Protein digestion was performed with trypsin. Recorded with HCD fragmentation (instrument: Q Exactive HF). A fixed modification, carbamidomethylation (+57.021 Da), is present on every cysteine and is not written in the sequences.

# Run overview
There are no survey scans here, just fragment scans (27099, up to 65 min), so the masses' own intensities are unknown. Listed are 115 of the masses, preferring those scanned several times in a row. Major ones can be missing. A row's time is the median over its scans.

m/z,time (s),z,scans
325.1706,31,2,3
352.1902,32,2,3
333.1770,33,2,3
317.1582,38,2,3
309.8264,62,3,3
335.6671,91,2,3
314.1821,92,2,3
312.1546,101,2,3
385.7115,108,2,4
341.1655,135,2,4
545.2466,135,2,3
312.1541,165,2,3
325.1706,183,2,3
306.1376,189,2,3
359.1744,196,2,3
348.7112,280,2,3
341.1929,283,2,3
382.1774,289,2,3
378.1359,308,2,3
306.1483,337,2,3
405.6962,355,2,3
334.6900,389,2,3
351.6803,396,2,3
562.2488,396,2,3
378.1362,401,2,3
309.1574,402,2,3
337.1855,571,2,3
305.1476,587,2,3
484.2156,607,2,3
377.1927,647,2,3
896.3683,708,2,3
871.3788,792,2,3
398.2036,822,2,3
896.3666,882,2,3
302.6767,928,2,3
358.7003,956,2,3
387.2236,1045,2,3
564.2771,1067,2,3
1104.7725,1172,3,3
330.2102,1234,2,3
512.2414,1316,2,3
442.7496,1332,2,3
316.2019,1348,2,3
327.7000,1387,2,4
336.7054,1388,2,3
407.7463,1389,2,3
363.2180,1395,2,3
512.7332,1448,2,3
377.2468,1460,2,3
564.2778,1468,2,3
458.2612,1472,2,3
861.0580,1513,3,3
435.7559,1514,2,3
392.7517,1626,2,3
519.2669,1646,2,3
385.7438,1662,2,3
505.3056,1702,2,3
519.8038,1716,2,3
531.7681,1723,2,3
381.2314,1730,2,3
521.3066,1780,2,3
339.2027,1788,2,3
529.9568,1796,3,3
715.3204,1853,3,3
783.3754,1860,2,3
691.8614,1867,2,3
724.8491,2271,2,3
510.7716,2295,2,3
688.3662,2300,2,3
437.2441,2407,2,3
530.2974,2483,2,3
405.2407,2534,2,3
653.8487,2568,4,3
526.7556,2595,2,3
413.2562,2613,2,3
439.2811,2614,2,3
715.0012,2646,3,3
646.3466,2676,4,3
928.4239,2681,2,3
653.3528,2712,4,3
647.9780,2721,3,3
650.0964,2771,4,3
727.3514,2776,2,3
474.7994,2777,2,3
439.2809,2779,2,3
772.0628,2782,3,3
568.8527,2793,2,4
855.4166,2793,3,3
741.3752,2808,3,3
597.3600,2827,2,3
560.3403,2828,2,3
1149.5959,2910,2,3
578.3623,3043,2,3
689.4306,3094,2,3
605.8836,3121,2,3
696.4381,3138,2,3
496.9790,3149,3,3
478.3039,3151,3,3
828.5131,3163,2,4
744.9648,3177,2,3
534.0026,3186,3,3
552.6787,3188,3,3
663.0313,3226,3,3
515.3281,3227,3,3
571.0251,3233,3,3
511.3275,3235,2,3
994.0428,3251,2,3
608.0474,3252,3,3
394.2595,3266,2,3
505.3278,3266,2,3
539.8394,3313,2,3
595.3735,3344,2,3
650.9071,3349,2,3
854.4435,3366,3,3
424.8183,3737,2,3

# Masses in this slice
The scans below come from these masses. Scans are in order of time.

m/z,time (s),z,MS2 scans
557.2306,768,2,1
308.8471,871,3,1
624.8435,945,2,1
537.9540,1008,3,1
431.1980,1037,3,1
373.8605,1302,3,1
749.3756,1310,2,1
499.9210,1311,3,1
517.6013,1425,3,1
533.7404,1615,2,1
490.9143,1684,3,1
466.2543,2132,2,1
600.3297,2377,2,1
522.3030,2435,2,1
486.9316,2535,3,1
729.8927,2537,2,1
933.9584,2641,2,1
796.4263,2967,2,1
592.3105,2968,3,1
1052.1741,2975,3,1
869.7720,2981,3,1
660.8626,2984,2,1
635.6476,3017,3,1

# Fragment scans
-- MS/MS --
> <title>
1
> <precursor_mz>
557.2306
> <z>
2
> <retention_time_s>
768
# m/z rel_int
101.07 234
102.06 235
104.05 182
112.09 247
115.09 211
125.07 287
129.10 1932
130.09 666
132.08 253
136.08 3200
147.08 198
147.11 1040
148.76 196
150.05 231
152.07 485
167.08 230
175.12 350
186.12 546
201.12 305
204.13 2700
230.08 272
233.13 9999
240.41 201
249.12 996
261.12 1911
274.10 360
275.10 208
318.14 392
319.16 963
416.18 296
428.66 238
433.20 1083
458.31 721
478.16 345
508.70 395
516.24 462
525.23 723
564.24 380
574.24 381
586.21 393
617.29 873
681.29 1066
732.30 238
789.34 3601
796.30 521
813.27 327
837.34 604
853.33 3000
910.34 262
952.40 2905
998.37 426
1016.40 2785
Candidates, best first:
1. PYGDTM[Oxidation]NDGK (prob. 99%)
Peak assignments: y1 147.11, y2 204.13, y3 319.16, y4 433.20, y6 681.29, y7 796.30, y8 853.33, y9 1016.40, y9^2+ 508.70, b2 261.12, b3 318.14, b8 910.34, y1-H2O 129.10, y1-NH3 130.09, y2-H2O 186.12, y4-NH3 416.18, y5-CH4SO 516.24, y6-CH4SO 617.29, y8-CH4SO 789.34, y9-CH4SO 952.40, a2 233.13, prec-CH4SO^2+ 525.23, internal ND 230.08, internal GDT 274.10, internal DTM[Oxidation]N 478.16, M immonium 104.05, Y immonium 136.08

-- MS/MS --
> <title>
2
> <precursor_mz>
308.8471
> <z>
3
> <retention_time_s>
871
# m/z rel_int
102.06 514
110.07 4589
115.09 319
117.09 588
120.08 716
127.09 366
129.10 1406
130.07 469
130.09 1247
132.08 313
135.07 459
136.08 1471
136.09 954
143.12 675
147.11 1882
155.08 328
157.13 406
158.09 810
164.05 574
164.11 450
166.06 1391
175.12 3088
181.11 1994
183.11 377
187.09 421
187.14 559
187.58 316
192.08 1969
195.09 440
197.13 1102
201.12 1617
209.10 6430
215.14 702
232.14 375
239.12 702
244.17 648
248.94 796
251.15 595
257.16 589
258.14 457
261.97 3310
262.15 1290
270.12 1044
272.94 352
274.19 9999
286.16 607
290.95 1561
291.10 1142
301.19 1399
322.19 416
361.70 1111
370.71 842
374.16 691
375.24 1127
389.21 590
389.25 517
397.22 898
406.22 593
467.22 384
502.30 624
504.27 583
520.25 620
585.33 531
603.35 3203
Candidates, best first:
1. IAHTLDVR (prob. 99%)
Peak assignments: y1 175.12, y2 274.19, y3 389.21, y4 502.30, y5 603.35, y6^2+ 370.71, y7^2+ 406.22, b3 322.19, y1-NH3 158.09, y2-NH3 257.16, y5-H2O 585.33, y6-H2O^2+ 361.70, y7-H2O^2+ 397.22, a2 157.13, internal HTLD 467.22, H immonium 110.07

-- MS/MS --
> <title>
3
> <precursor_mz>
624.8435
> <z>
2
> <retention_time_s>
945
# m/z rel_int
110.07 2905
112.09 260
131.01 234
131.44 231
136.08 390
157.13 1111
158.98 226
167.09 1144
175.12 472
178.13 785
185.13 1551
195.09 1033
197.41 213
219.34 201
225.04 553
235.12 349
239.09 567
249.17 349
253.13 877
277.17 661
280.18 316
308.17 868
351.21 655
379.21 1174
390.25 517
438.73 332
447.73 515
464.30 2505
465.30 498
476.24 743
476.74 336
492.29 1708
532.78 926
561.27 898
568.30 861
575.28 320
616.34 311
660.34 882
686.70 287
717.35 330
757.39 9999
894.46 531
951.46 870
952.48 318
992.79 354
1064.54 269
Candidates, best first:
1. IALGHPVGASGNR (prob. 99%)
Peak assignments: y1 175.12, y6 561.27, y7 660.34, y8 757.39, y9 894.46, y9^2+ 447.73, y10 951.46, y10^2+ 476.24, y11^2+ 532.78, y12^2+ 568.30, b2 185.13, b5 492.29, y9-H2O^2+ 438.73, a2 157.13, a5 464.30, prec-NH3^2+ 616.34, internal GH-CO 167.09, internal GH 195.09, internal HP 235.12, internal LGH 308.17, internal ALGH 379.21, H immonium 110.07, R-NH3 immonium 112.09

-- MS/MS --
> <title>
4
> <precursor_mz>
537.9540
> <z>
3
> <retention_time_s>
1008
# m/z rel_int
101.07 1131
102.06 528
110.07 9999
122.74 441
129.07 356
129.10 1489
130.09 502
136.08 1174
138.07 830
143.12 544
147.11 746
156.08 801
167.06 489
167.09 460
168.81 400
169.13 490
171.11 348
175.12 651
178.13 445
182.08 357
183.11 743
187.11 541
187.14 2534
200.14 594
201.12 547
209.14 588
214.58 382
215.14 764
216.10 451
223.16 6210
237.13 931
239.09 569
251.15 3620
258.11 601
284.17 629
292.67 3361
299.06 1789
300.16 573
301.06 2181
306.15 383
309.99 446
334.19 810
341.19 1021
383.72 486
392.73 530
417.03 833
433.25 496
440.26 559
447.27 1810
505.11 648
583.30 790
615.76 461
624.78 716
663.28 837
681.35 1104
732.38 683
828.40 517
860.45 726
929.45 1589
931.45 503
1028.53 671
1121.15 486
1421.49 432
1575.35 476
Candidates, best first:
1. HIPVHVTEQMVGHK (prob. 99%)
Peak assignments: y1 147.11, y2 284.17, y3 341.19, y4 440.26, y7 828.40, y8 929.45, y9 1028.53, y10^2+ 583.30, y12^2+ 681.35, b2 251.15, b4 447.27, b5^2+ 292.67, b7^2+ 392.73, y1-H2O 129.10, y1-NH3 130.09, b7-H2O^2+ 383.72, a2 223.16, internal VT-H2O 183.11, internal VT 201.12, internal VH-CO 209.14, internal VH 237.13, internal EQ 258.11, internal PVH 334.19, internal PVHV 433.25, Q immonium 101.07, E immonium 102.06, H immonium 110.07

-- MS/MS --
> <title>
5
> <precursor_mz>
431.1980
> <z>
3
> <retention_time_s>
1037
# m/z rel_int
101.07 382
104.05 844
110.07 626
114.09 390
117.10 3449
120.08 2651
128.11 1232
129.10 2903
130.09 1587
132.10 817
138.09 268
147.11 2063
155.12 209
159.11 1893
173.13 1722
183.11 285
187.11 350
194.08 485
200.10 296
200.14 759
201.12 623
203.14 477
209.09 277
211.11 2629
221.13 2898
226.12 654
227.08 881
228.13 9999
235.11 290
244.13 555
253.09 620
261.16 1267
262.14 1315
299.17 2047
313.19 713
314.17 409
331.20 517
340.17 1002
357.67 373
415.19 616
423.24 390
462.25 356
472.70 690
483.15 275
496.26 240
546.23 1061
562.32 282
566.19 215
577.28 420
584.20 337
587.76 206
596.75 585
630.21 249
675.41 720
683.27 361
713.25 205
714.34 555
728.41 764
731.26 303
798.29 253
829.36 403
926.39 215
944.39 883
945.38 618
Candidates, best first:
1. VTFDDHDTVDK (prob. 99%)
Peak assignments: y1 147.11, y2 262.14, y4 462.25, y5 577.28, y6 714.34, y6^2+ 357.67, y7 829.36, y7^2+ 415.19, y8 944.39, y8^2+ 472.70, y9^2+ 546.23, y10^2+ 596.75, b2 201.12, y1-H2O 129.10, y1-NH3 130.09, y2-H2O 244.13, y8-H2O 926.39, y10-H2O^2+ 587.76, b2-H2O 183.11, a2 173.13, internal DDHD 483.15, H immonium 110.07, F immonium 120.08

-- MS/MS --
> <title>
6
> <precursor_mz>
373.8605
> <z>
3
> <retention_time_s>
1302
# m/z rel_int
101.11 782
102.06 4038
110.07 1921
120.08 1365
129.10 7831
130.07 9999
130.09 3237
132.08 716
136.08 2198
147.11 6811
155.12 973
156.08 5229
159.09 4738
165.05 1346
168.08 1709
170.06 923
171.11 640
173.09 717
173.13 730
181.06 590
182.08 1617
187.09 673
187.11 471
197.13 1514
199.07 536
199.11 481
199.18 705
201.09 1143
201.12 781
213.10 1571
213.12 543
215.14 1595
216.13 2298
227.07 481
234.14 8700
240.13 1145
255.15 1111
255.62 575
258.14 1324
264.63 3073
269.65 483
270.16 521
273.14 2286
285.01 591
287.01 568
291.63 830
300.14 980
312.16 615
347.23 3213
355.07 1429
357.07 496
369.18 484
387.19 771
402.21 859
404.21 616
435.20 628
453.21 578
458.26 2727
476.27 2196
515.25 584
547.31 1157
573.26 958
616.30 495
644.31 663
Candidates, best first:
1. KEEWAELSK (prob. 99%)
Peak assignments: y1 147.11, y2 234.14, y3 347.23, y4 476.27, y5 547.31, b2 258.14, b3 387.19, b4 573.26, b5 644.31, y1-H2O 129.10, y1-NH3 130.09, y2-H2O 216.13, y4-H2O 458.26, b2-H2O 240.13, b3-H2O 369.18, a1 101.11, a5 616.30, E immonium 102.06, W immonium 159.09

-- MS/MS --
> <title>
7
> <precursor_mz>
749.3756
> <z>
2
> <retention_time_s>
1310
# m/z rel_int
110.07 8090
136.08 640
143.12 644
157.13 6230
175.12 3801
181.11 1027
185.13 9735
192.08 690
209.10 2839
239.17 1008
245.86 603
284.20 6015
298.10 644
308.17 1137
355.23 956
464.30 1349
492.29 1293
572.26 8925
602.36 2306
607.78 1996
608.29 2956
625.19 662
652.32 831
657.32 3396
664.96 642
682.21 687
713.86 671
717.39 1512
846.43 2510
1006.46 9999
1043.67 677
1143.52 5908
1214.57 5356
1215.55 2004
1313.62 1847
Candidates, best first:
1. AIVAHCEDNSLIR (prob. 99%)
Peak assignments: y1 175.12, y5 602.36, y6 717.39, y7 846.43, y8 1006.46, y9 1143.52, y9^2+ 572.26, y10 1214.57, y10^2+ 607.78, y11 1313.62, y11^2+ 657.32, y12^2+ 713.86, b2 185.13, b3 284.20, b4 355.23, b5 492.29, b6 652.32, a2 157.13, a5 464.30, internal AH-CO 181.11, internal AH 209.10, internal HC 298.10, internal VAH 308.17, H immonium 110.07, y10^2+ M+1 608.29

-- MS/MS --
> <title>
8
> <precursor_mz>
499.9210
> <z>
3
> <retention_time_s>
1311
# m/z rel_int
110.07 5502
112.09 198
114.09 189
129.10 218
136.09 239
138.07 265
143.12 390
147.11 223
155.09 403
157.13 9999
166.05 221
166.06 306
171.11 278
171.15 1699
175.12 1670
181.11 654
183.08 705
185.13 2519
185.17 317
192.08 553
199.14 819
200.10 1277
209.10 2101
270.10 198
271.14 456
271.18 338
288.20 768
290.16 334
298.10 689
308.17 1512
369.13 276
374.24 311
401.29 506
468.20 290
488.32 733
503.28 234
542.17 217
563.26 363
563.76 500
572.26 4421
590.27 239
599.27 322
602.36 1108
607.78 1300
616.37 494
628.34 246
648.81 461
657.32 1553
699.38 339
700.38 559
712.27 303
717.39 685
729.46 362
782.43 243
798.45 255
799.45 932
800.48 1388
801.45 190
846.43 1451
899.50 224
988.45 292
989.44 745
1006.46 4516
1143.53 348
Same neutral mass as scan 7, in a different charge state and at about the same time. Recurring here: scan 7's y5, y6, y7, y8, y9, y9^2+, y10^2+ and y11^2+.
Candidates, best first:
1. AIVAHCEDNSLIR (prob. 99%)
Peak assignments: y1 175.12, y2 288.20, y3 401.29, y4 488.32, y5 602.36, y6 717.39, y7 846.43, y8 1006.46, y9 1143.53, y9^2+ 572.26, y10^2+ 607.78, y11^2+ 657.32, b2 185.13, y2-NH3 271.18, y6-H2O 699.38, y8-H2O 988.45, y8-NH3 989.44, y9-H2O^2+ 563.26, y9-NH3^2+ 563.76, y10-NH3^2+ 599.27, y11-NH3^2+ 648.81, a2 157.13, internal VA-CO 143.12, internal VA 171.11, internal AH-CO 181.11, internal AH 209.10, internal HC-CO 270.10, internal HC 298.10, internal VAH 308.17, internal AHC 369.13, internal VAHC 468.20, internal HCED 542.17, H immonium 110.07, R-NH3 immonium 112.09

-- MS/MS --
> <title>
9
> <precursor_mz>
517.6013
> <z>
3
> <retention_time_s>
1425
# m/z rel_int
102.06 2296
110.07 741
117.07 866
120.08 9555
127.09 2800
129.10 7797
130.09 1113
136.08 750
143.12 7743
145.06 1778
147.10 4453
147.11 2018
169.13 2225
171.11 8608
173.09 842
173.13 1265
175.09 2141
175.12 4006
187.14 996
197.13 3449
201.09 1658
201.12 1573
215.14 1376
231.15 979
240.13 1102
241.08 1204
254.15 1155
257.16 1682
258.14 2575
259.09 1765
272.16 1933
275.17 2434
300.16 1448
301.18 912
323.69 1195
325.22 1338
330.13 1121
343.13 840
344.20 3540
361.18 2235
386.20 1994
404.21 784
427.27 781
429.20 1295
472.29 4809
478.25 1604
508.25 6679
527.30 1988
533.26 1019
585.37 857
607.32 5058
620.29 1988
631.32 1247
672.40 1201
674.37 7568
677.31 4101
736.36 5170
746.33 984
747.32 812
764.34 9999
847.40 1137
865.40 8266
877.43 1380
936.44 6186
Candidates, best first:
1. AMKPVFISGSEEQK (prob. 99%)
Peak assignments: y1 147.11, y2 275.17, y3 404.21, y4 533.26, y5 620.29, y6 677.31, y7 764.34, y8 877.43, b5 527.30, b6 674.37, y1-H2O 129.10, y1-NH3 130.09, y2-H2O 257.16, y2-NH3 258.14, y3-H2O 386.20, y7-H2O 746.33, y7-NH3 747.32, a2 175.09, internal KPV 325.22, internal PVF 344.20, internal KPVF 472.29, E immonium 102.06, F immonium 120.08

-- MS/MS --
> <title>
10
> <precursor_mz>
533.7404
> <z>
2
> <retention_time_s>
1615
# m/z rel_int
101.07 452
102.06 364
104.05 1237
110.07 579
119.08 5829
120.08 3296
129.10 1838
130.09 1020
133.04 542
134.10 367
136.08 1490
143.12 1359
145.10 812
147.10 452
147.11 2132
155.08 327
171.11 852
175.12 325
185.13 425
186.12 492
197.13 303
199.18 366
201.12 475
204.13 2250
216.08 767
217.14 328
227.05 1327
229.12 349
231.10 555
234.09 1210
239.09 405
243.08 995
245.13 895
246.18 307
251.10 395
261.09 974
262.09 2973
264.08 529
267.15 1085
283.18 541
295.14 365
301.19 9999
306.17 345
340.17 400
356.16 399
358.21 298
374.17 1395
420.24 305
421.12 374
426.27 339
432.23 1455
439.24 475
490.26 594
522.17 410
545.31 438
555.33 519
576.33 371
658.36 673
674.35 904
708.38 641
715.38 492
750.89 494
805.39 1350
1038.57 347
Candidates, best first:
1. TCMELMPGK (prob. 99%)
Peak assignments: y1 147.11, y2 204.13, y3 301.19, y4 432.23, y5 545.31, y6 674.35, y7 805.39, b2 262.09, b4 522.17, y1-H2O 129.10, y1-NH3 130.09, y2-H2O 186.12, y3-H2O 283.18, a2 234.09, internal MEL-H2O 356.16, internal MEL 374.17, internal CME 421.12, E immonium 102.06, M immonium 104.05, C(cam) immonium 133.04

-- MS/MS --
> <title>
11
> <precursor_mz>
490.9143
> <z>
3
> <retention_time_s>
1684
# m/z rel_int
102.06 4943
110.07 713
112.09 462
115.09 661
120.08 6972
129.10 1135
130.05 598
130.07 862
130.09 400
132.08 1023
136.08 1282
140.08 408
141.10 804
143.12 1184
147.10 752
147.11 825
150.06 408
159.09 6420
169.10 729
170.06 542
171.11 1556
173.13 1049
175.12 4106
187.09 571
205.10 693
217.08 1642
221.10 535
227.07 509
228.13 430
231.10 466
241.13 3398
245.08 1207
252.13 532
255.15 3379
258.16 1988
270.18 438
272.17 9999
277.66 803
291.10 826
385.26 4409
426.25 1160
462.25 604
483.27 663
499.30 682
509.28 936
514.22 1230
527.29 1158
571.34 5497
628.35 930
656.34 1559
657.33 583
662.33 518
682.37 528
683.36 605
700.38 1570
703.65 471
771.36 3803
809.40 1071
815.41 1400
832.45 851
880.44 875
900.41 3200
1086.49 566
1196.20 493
Candidates, best first:
1. TRPATEDEWIPR (prob. 99%)
Peak assignments: y1 175.12, y2 272.17, y3 385.26, y4 571.34, y5 700.38, y6 815.41, b2 258.16, b4 426.25, b5 527.29, b6 656.34, b7 771.36, b8 900.41, b9 1086.49, y2-NH3 255.15, y4-NH3^2+ 277.66, y5-H2O 682.37, b2-NH3 241.13, b5-H2O 509.28, a5 499.30, internal PA-CO 141.10, internal PA 169.10, internal ED-CO 217.08, internal ED-H2O 227.07, internal TE 231.10, internal ED 245.08, internal PATED 514.22, E immonium 102.06, R-NH3 immonium 112.09, W immonium 159.09

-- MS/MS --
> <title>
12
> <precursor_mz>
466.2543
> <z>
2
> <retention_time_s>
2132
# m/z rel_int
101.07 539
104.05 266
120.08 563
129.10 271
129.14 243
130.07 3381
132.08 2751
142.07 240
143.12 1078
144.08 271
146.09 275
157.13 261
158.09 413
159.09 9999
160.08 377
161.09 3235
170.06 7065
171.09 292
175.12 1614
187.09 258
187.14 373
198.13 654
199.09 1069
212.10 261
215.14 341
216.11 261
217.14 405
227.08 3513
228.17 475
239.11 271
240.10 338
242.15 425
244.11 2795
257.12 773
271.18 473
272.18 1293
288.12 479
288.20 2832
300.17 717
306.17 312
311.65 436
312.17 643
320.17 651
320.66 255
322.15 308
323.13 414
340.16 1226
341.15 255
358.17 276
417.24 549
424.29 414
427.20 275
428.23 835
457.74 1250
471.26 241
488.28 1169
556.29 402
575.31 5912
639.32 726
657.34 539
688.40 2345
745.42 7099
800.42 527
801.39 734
Candidates, best first:
1. WGISAEIR (prob. 99%)
Peak assignments: y1 175.12, y2 288.20, y3 417.24, y4 488.28, y5 575.31, y6 688.40, y7 745.42, b2 244.11, y1-NH3 158.09, y2-NH3 271.18, y4-NH3 471.26, a2 216.11, prec-NH3^2+ 457.74, internal SAE 288.12, W immonium 159.09

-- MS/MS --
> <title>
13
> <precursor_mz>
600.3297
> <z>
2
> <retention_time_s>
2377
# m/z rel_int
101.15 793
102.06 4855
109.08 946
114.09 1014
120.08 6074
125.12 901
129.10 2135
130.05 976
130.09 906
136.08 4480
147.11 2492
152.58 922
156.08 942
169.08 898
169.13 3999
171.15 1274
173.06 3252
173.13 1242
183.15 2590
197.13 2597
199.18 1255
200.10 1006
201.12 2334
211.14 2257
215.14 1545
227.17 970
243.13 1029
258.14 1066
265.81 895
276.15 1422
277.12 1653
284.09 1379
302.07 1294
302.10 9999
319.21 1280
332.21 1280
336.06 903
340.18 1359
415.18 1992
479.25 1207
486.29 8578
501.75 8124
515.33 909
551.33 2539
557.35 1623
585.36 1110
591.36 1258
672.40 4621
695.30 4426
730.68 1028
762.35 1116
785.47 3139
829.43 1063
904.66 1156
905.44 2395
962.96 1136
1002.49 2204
Candidates, best first:
1. DGELISVPLEK (prob. 99%)
Peak assignments: y1 147.11, y2 276.15, y4 486.29, y5 585.36, y6 672.40, y7 785.47, b2 173.06, b3 302.10, b4 415.18, y1-H2O 129.10, y1-NH3 130.09, y2-H2O 258.14, b3-H2O 284.09, E immonium 102.06

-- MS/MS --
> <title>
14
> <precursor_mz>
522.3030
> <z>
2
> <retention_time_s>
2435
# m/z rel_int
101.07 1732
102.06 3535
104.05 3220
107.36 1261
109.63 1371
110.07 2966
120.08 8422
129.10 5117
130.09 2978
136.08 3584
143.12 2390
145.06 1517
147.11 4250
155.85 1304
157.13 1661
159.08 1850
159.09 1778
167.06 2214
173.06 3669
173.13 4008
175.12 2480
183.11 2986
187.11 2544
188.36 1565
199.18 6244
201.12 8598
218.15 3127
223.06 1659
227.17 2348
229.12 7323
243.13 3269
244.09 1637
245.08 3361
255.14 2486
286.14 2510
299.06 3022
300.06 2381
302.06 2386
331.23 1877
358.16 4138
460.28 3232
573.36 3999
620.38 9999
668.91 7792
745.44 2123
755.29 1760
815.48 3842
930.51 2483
Candidates, best first:
1. LDELIELAK (prob. 99%)
Peak assignments: y1 147.11, y2 218.15, y3 331.23, y4 460.28, y5 573.36, y7 815.48, y8 930.51, b2 229.12, b3 358.16, y1-H2O 129.10, y1-NH3 130.09, a2 201.12, E immonium 102.06

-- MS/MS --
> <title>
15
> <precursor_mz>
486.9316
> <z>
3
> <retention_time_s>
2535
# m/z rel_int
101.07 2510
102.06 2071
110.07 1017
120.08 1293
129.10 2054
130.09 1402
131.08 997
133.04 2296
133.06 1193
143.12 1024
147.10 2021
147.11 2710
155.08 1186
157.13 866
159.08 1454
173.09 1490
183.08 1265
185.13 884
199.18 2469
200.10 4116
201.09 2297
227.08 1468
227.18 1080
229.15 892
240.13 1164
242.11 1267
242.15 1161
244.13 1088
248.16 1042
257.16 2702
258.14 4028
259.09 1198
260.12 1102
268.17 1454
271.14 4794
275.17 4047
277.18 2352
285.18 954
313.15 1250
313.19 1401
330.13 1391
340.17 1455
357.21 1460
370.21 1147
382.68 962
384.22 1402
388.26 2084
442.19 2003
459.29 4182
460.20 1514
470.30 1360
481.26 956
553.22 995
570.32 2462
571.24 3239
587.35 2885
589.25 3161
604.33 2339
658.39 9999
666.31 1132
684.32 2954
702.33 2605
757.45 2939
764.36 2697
Candidates, best first:
1. TGTAEELVAQAIQK (prob. 99%)
Peak assignments: y1 147.11, y2 275.17, y3 388.26, y4 459.29, y5 587.35, y6 658.39, y7 757.45, b2 159.08, b3 260.12, b5 460.20, b6 589.25, b7 702.33, y1-H2O 129.10, y1-NH3 130.09, y2-H2O 257.16, y2-NH3 258.14, y5-NH3 570.32, b3-H2O 242.11, b4-H2O 313.15, b5-H2O 442.19, b6-H2O 571.24, b7-H2O 684.32, a2 131.08, prec-NH3^3+ 481.26, internal TA-H2O 155.08, internal AI-CO 157.13, internal TA 173.09, internal AE-H2O 183.08, internal AI 185.13, internal AQ 200.10, internal AE 201.09, internal IQ 242.15, internal EE 259.09, internal AQA 271.14, internal QAI 313.19, internal AEE 330.13, internal VAQA 370.21, internal AQAI 384.22, Q immonium 101.07, E immonium 102.06

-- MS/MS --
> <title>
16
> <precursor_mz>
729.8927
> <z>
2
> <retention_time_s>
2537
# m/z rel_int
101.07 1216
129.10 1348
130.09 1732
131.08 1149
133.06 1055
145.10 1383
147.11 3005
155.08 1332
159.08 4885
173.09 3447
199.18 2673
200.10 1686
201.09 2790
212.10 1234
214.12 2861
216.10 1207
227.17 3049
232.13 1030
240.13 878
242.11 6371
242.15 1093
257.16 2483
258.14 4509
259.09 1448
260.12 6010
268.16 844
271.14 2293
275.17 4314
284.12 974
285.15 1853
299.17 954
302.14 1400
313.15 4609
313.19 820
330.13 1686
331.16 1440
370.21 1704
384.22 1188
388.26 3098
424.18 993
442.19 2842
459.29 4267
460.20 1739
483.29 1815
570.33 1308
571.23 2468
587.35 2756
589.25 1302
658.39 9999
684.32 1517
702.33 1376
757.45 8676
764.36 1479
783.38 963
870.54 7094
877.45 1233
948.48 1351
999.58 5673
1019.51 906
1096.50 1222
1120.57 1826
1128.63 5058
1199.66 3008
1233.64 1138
Same neutral mass as scan 15, in a different charge state and at about the same time. The peaks in common include scan 15's b7, y1, y2, y3, y4, y5, y6 and y7.
Candidates, best first:
1. TGTAEELVAQAIQK (prob. 99%)
Peak assignments: y1 147.11, y2 275.17, y3 388.26, y4 459.29, y5 587.35, y6 658.39, y7 757.45, y8 870.54, y9 999.58, y10 1128.63, y11 1199.66, b2 159.08, b3 260.12, b4 331.16, b5 460.20, b6 589.25, b7 702.33, y1-H2O 129.10, y1-NH3 130.09, y2-H2O 257.16, y2-NH3 258.14, y5-NH3 570.33, b3-H2O 242.11, b4-H2O 313.15, b5-H2O 442.19, b6-H2O 571.23, b7-H2O 684.32, b8-H2O 783.38, a2 131.08, a3 232.13, internal TA-CO 145.10, internal TA-H2O 155.08, internal TA 173.09, internal AQ 200.10, internal AE 201.09, internal IQ 242.15, internal EE 259.09, internal AQA 271.14, internal TAE-H2O 284.12, internal VAQ 299.17, internal TAE 302.14, internal QAI 313.19, internal AEE 330.13, internal VAQA 370.21, internal AQAI 384.22, Q immonium 101.07

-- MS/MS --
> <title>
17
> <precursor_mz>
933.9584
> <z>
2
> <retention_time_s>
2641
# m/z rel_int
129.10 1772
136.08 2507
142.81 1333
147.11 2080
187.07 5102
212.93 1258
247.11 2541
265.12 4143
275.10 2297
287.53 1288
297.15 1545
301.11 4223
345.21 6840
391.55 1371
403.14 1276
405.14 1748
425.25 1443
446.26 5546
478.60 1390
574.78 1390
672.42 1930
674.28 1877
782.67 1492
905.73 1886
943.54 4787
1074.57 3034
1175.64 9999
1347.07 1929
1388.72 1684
Candidates, best first:
1. EYGENVTMGDVLLTPTK (prob. 99%)
Peak assignments: y1 147.11, y3 345.21, y4 446.26, y6 672.42, y9 943.54, y10 1074.57, y11 1175.64, y13 1388.72, y1-H2O 129.10, b2-H2O 275.10, b6-H2O 674.28, a2 265.12, internal GE 187.07, internal GEN 301.11, internal TMGD 405.14, Y immonium 136.08

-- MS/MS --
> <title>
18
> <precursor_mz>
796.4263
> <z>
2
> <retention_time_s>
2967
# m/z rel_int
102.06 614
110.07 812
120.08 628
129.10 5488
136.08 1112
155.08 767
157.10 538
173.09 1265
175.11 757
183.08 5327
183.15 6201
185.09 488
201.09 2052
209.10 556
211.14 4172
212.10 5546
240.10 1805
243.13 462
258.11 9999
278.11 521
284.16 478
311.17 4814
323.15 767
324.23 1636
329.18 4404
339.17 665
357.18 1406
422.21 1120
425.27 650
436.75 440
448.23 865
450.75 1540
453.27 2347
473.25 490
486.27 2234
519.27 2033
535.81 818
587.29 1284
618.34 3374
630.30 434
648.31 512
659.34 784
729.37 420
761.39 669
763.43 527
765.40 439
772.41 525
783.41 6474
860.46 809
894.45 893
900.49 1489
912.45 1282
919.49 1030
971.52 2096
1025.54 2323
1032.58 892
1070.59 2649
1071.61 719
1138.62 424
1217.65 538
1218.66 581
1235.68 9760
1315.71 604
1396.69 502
Candidates, best first:
1. EAGVPILEPVGGHAVF (prob. 99%)
Peak assignments: y4 473.25, y6 587.29, y8 783.41, y9 912.45, y10 1025.54, y11 1138.62, y12 1235.68, y12^2+ 618.34, b2 201.09, b3 258.11, b4 357.18, y9-H2O 894.45, b2-H2O 183.08, b3-H2O 240.10, b4-H2O 339.17, a1 102.06, a2 173.09, a4 329.18, internal GV-CO 129.10, internal GV 157.10, internal PI-CO 183.15, internal HA 209.10, internal PI 211.14, internal LE 243.13, internal PVGG 311.17, internal GGHA 323.15, internal PIL 324.23, internal PVGGH 448.23, internal PILE 453.27, internal PVGGHA 519.27, H immonium 110.07, F immonium 120.08

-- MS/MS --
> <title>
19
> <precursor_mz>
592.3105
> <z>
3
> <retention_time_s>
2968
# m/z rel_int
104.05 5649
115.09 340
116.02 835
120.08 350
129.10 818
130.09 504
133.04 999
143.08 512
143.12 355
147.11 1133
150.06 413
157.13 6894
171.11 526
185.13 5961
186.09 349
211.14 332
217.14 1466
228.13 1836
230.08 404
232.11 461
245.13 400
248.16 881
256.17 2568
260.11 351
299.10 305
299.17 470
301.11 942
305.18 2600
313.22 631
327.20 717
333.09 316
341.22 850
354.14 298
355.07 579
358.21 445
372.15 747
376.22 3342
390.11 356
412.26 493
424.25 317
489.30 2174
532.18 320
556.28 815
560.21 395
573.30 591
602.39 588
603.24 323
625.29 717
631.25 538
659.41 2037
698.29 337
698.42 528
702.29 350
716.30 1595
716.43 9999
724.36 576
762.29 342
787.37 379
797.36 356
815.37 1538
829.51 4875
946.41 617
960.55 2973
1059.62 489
Candidates, best first:
1. ALAAGGDCVMLGGLLAGTK (prob. 99%)
Peak assignments: y1 147.11, y2 248.16, y3 305.18, y4 376.22, y5 489.30, y6 602.39, y7 659.41, y8 716.43, y9 829.51, y10 960.55, y11 1059.62, b2 185.13, b3 256.17, b4 327.20, b7 556.28, b8 716.30, b9 815.37, b10 946.41, y1-H2O 129.10, y1-NH3 130.09, y4-H2O 358.21, y8-H2O 698.42, b8-H2O 698.29, b9-H2O 797.36, a2 157.13, a9 787.37, internal AA-CO 115.09, internal AA 143.08, internal LG-CO 143.12, internal LG 171.11, internal AGG 186.09, internal ML-CO 217.14, internal LGG 228.13, internal GGD 230.08, internal CV-CO 232.11, internal ML 245.13, internal CV 260.11, internal AGGD 301.11, internal GDC 333.09, internal LGGL 341.22, internal GGDC 390.11, M immonium 104.05, C(cam) immonium 133.04

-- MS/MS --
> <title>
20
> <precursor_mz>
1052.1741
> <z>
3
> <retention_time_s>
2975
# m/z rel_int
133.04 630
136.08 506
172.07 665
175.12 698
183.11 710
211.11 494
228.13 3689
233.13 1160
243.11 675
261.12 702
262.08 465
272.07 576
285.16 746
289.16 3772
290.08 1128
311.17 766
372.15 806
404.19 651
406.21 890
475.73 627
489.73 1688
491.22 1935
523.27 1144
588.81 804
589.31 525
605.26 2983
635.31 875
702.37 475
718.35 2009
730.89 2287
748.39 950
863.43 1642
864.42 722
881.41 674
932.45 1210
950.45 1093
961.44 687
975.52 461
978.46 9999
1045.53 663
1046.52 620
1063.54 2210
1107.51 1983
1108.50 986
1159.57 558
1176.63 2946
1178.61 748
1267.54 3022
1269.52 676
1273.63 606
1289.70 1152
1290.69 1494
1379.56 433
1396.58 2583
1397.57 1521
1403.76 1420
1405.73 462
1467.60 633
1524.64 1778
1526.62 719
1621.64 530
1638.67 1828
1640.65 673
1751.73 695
Candidates, best first:
1. LNPPPNTQLDSLILNGAECEPYLNSDNR (prob. 99%)
Peak assignments: y1 175.12, y2 289.16, y3 404.19, y4 491.22, y5 605.26, y6 718.35, y7 881.41, y8 978.46, y8^2+ 489.73, y9 1107.51, y10 1267.54, y11 1396.58, y12 1467.60, y13 1524.64, y14 1638.67, b2 228.13, b9 975.52, b13 1403.76, y8-NH3 961.44, y11-NH3 1379.56, y14-NH3 1621.64, b2-NH3 211.11, b11-H2O 1159.57, b12-NH3 1273.63, internal NG 172.07, internal PY-CO 233.13, internal NGA 243.11, internal PY 261.12, internal EC-CO 262.08, internal EC-H2O 272.07, internal LNG 285.16, internal EC 290.08, internal NGAE 372.15, internal NPPP 406.21, internal PPPNTQ 635.31, C(cam) immonium 133.04, Y immonium 136.08

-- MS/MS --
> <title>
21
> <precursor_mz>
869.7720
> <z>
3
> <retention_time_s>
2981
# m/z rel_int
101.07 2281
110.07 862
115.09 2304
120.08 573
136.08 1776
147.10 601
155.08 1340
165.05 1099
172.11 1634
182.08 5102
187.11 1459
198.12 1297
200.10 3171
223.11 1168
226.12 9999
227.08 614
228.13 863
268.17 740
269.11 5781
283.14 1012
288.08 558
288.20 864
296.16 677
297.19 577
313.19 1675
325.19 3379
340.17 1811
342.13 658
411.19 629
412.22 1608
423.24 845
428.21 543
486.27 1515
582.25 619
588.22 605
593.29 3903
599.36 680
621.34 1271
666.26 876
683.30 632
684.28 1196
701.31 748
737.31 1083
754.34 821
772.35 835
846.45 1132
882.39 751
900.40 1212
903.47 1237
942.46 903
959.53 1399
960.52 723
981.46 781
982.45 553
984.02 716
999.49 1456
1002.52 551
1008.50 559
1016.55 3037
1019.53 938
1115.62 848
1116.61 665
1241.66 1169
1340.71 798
Candidates, best first:
1. QAIDGDTAQVGPQIAEHLGLPQVSY (prob. 90%)
Peak assignments: y1 182.08, y2 269.11, y5 593.29, b2 200.10, b3 313.19, b4 428.21, b7 701.31, b8 772.35, b9 900.40, b3-NH3 296.16, b4-NH3 411.19, b6-H2O 582.25, b7-H2O 683.30, b7-NH3 684.28, b8-H2O 754.34, b9-H2O 882.39, b10-H2O 981.46, b10-NH3 982.45, b19-H2O^2+ 942.46, a1 101.07, a2 172.11, internal GP 155.08, internal VS 187.11, internal PQ-CO 198.12, internal PQ 226.12, internal QV 228.13, internal GLP 268.17, internal GPQ 283.14, internal DGD 288.08, internal PQV 325.19, internal PQVS 412.22, H immonium 110.07, Y immonium 136.08

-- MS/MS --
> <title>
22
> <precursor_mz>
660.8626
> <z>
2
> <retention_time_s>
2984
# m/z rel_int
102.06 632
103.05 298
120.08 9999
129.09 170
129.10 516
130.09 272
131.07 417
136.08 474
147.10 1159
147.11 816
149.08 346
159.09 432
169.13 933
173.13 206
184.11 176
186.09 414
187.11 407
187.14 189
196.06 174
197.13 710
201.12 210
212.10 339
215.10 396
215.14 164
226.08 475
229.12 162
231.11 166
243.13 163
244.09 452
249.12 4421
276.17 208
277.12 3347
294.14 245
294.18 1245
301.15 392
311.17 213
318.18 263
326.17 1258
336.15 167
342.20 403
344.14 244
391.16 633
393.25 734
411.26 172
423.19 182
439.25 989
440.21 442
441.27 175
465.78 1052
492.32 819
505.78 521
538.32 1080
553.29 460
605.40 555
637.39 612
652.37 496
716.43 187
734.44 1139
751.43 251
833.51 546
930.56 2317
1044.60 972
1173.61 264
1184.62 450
Candidates, best first:
1. FENPVEIVVFK (prob. 99%)
Peak assignments: y1 147.11, y2 294.18, y3 393.25, y4 492.32, y5 605.40, y6 734.44, y7 833.51, y8 930.56, y8^2+ 465.78, y9 1044.60, b2 277.12, b3 391.16, y1-H2O 129.10, y1-NH3 130.09, y2-H2O 276.17, y6-H2O 716.43, a2 249.12, internal PV-CO 169.13, internal NP-CO 184.11, internal PV 197.13, internal VE-CO 201.12, internal NP 212.10, internal EI-CO 215.14, internal EN-H2O 226.08, internal VE 229.12, internal EI 243.13, internal EN 244.09, internal NPV 311.17, internal PVE 326.17, internal VEI 342.20, internal PVEI 439.25, internal ENPV 440.21, internal VEIV 441.27, internal PVEIV 538.32, internal PVEIVV 637.39, E immonium 102.06, F immonium 120.08

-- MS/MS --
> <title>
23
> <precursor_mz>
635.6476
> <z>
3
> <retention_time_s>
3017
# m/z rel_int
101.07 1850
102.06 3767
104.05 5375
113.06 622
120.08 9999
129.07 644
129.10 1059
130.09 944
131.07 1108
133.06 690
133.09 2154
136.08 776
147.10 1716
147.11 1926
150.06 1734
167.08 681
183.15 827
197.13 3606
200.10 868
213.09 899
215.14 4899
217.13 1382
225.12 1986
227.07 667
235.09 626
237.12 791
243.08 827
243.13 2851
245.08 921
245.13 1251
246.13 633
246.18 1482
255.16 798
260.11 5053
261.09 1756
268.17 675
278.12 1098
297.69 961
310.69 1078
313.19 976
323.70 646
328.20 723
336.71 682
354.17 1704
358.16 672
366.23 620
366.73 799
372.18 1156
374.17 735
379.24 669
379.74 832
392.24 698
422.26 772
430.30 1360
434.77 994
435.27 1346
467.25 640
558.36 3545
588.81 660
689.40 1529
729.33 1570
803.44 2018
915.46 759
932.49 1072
Candidates, best first:
1. EIELEDPFENMGAALVK (prob. 99%)
Peak assignments: y1 147.11, y2 246.18, y4 430.30, y6 558.36, y7 689.40, y8 803.44, y9 932.49, y11^2+ 588.81, b2 243.13, b3 372.18, b6 729.33, y1-H2O 129.10, y1-NH3 130.09, y9-NH3 915.46, b2-H2O 225.12, b3-H2O 354.17, b4-H2O 467.25, a1 102.06, a2 215.14, internal GA-CO 101.07, internal GA 129.07, internal GAA 200.10, internal DP 213.09, internal PF-CO 217.13, internal ED-H2O 227.07, internal ED 245.08, internal PF 245.13, internal MGA 260.11, internal GAAL 313.19, internal LED 358.16, internal PFE 374.17, M immonium 104.05, F immonium 120.08

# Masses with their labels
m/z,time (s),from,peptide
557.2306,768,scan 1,PYGDTM[Oxidation]NDGK
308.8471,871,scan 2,IAHTLDVR
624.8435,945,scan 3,IALGHPVGASGNR
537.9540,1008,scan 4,HIPVHVTEQMVGHK
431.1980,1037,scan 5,VTFDDHDTVDK
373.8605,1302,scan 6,KEEWAELSK
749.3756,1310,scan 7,AIVAHCEDNSLIR
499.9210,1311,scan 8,AIVAHCEDNSLIR
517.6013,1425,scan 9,AMKPVFISGSEEQK
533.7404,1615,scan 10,TCMELMPGK
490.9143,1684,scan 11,TRPATEDEWIPR
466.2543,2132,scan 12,WGISAEIR
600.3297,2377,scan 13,DGELISVPLEK
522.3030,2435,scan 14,LDELIELAK
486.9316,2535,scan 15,TGTAEELVAQAIQK
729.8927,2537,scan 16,TGTAEELVAQAIQK
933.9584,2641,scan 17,EYGENVTMGDVLLTPTK
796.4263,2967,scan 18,EAGVPILEPVGGHAVF
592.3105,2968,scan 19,ALAAGGDCVMLGGLLAGTK
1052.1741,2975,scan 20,LNPPPNTQLDSLILNGAECEPYLNSDNR
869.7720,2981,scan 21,QAIDGDTAQVGPQIAEHLGLPQVSY
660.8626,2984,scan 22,FENPVEIVVFK
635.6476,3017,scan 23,EIELEDPFENMGAALVK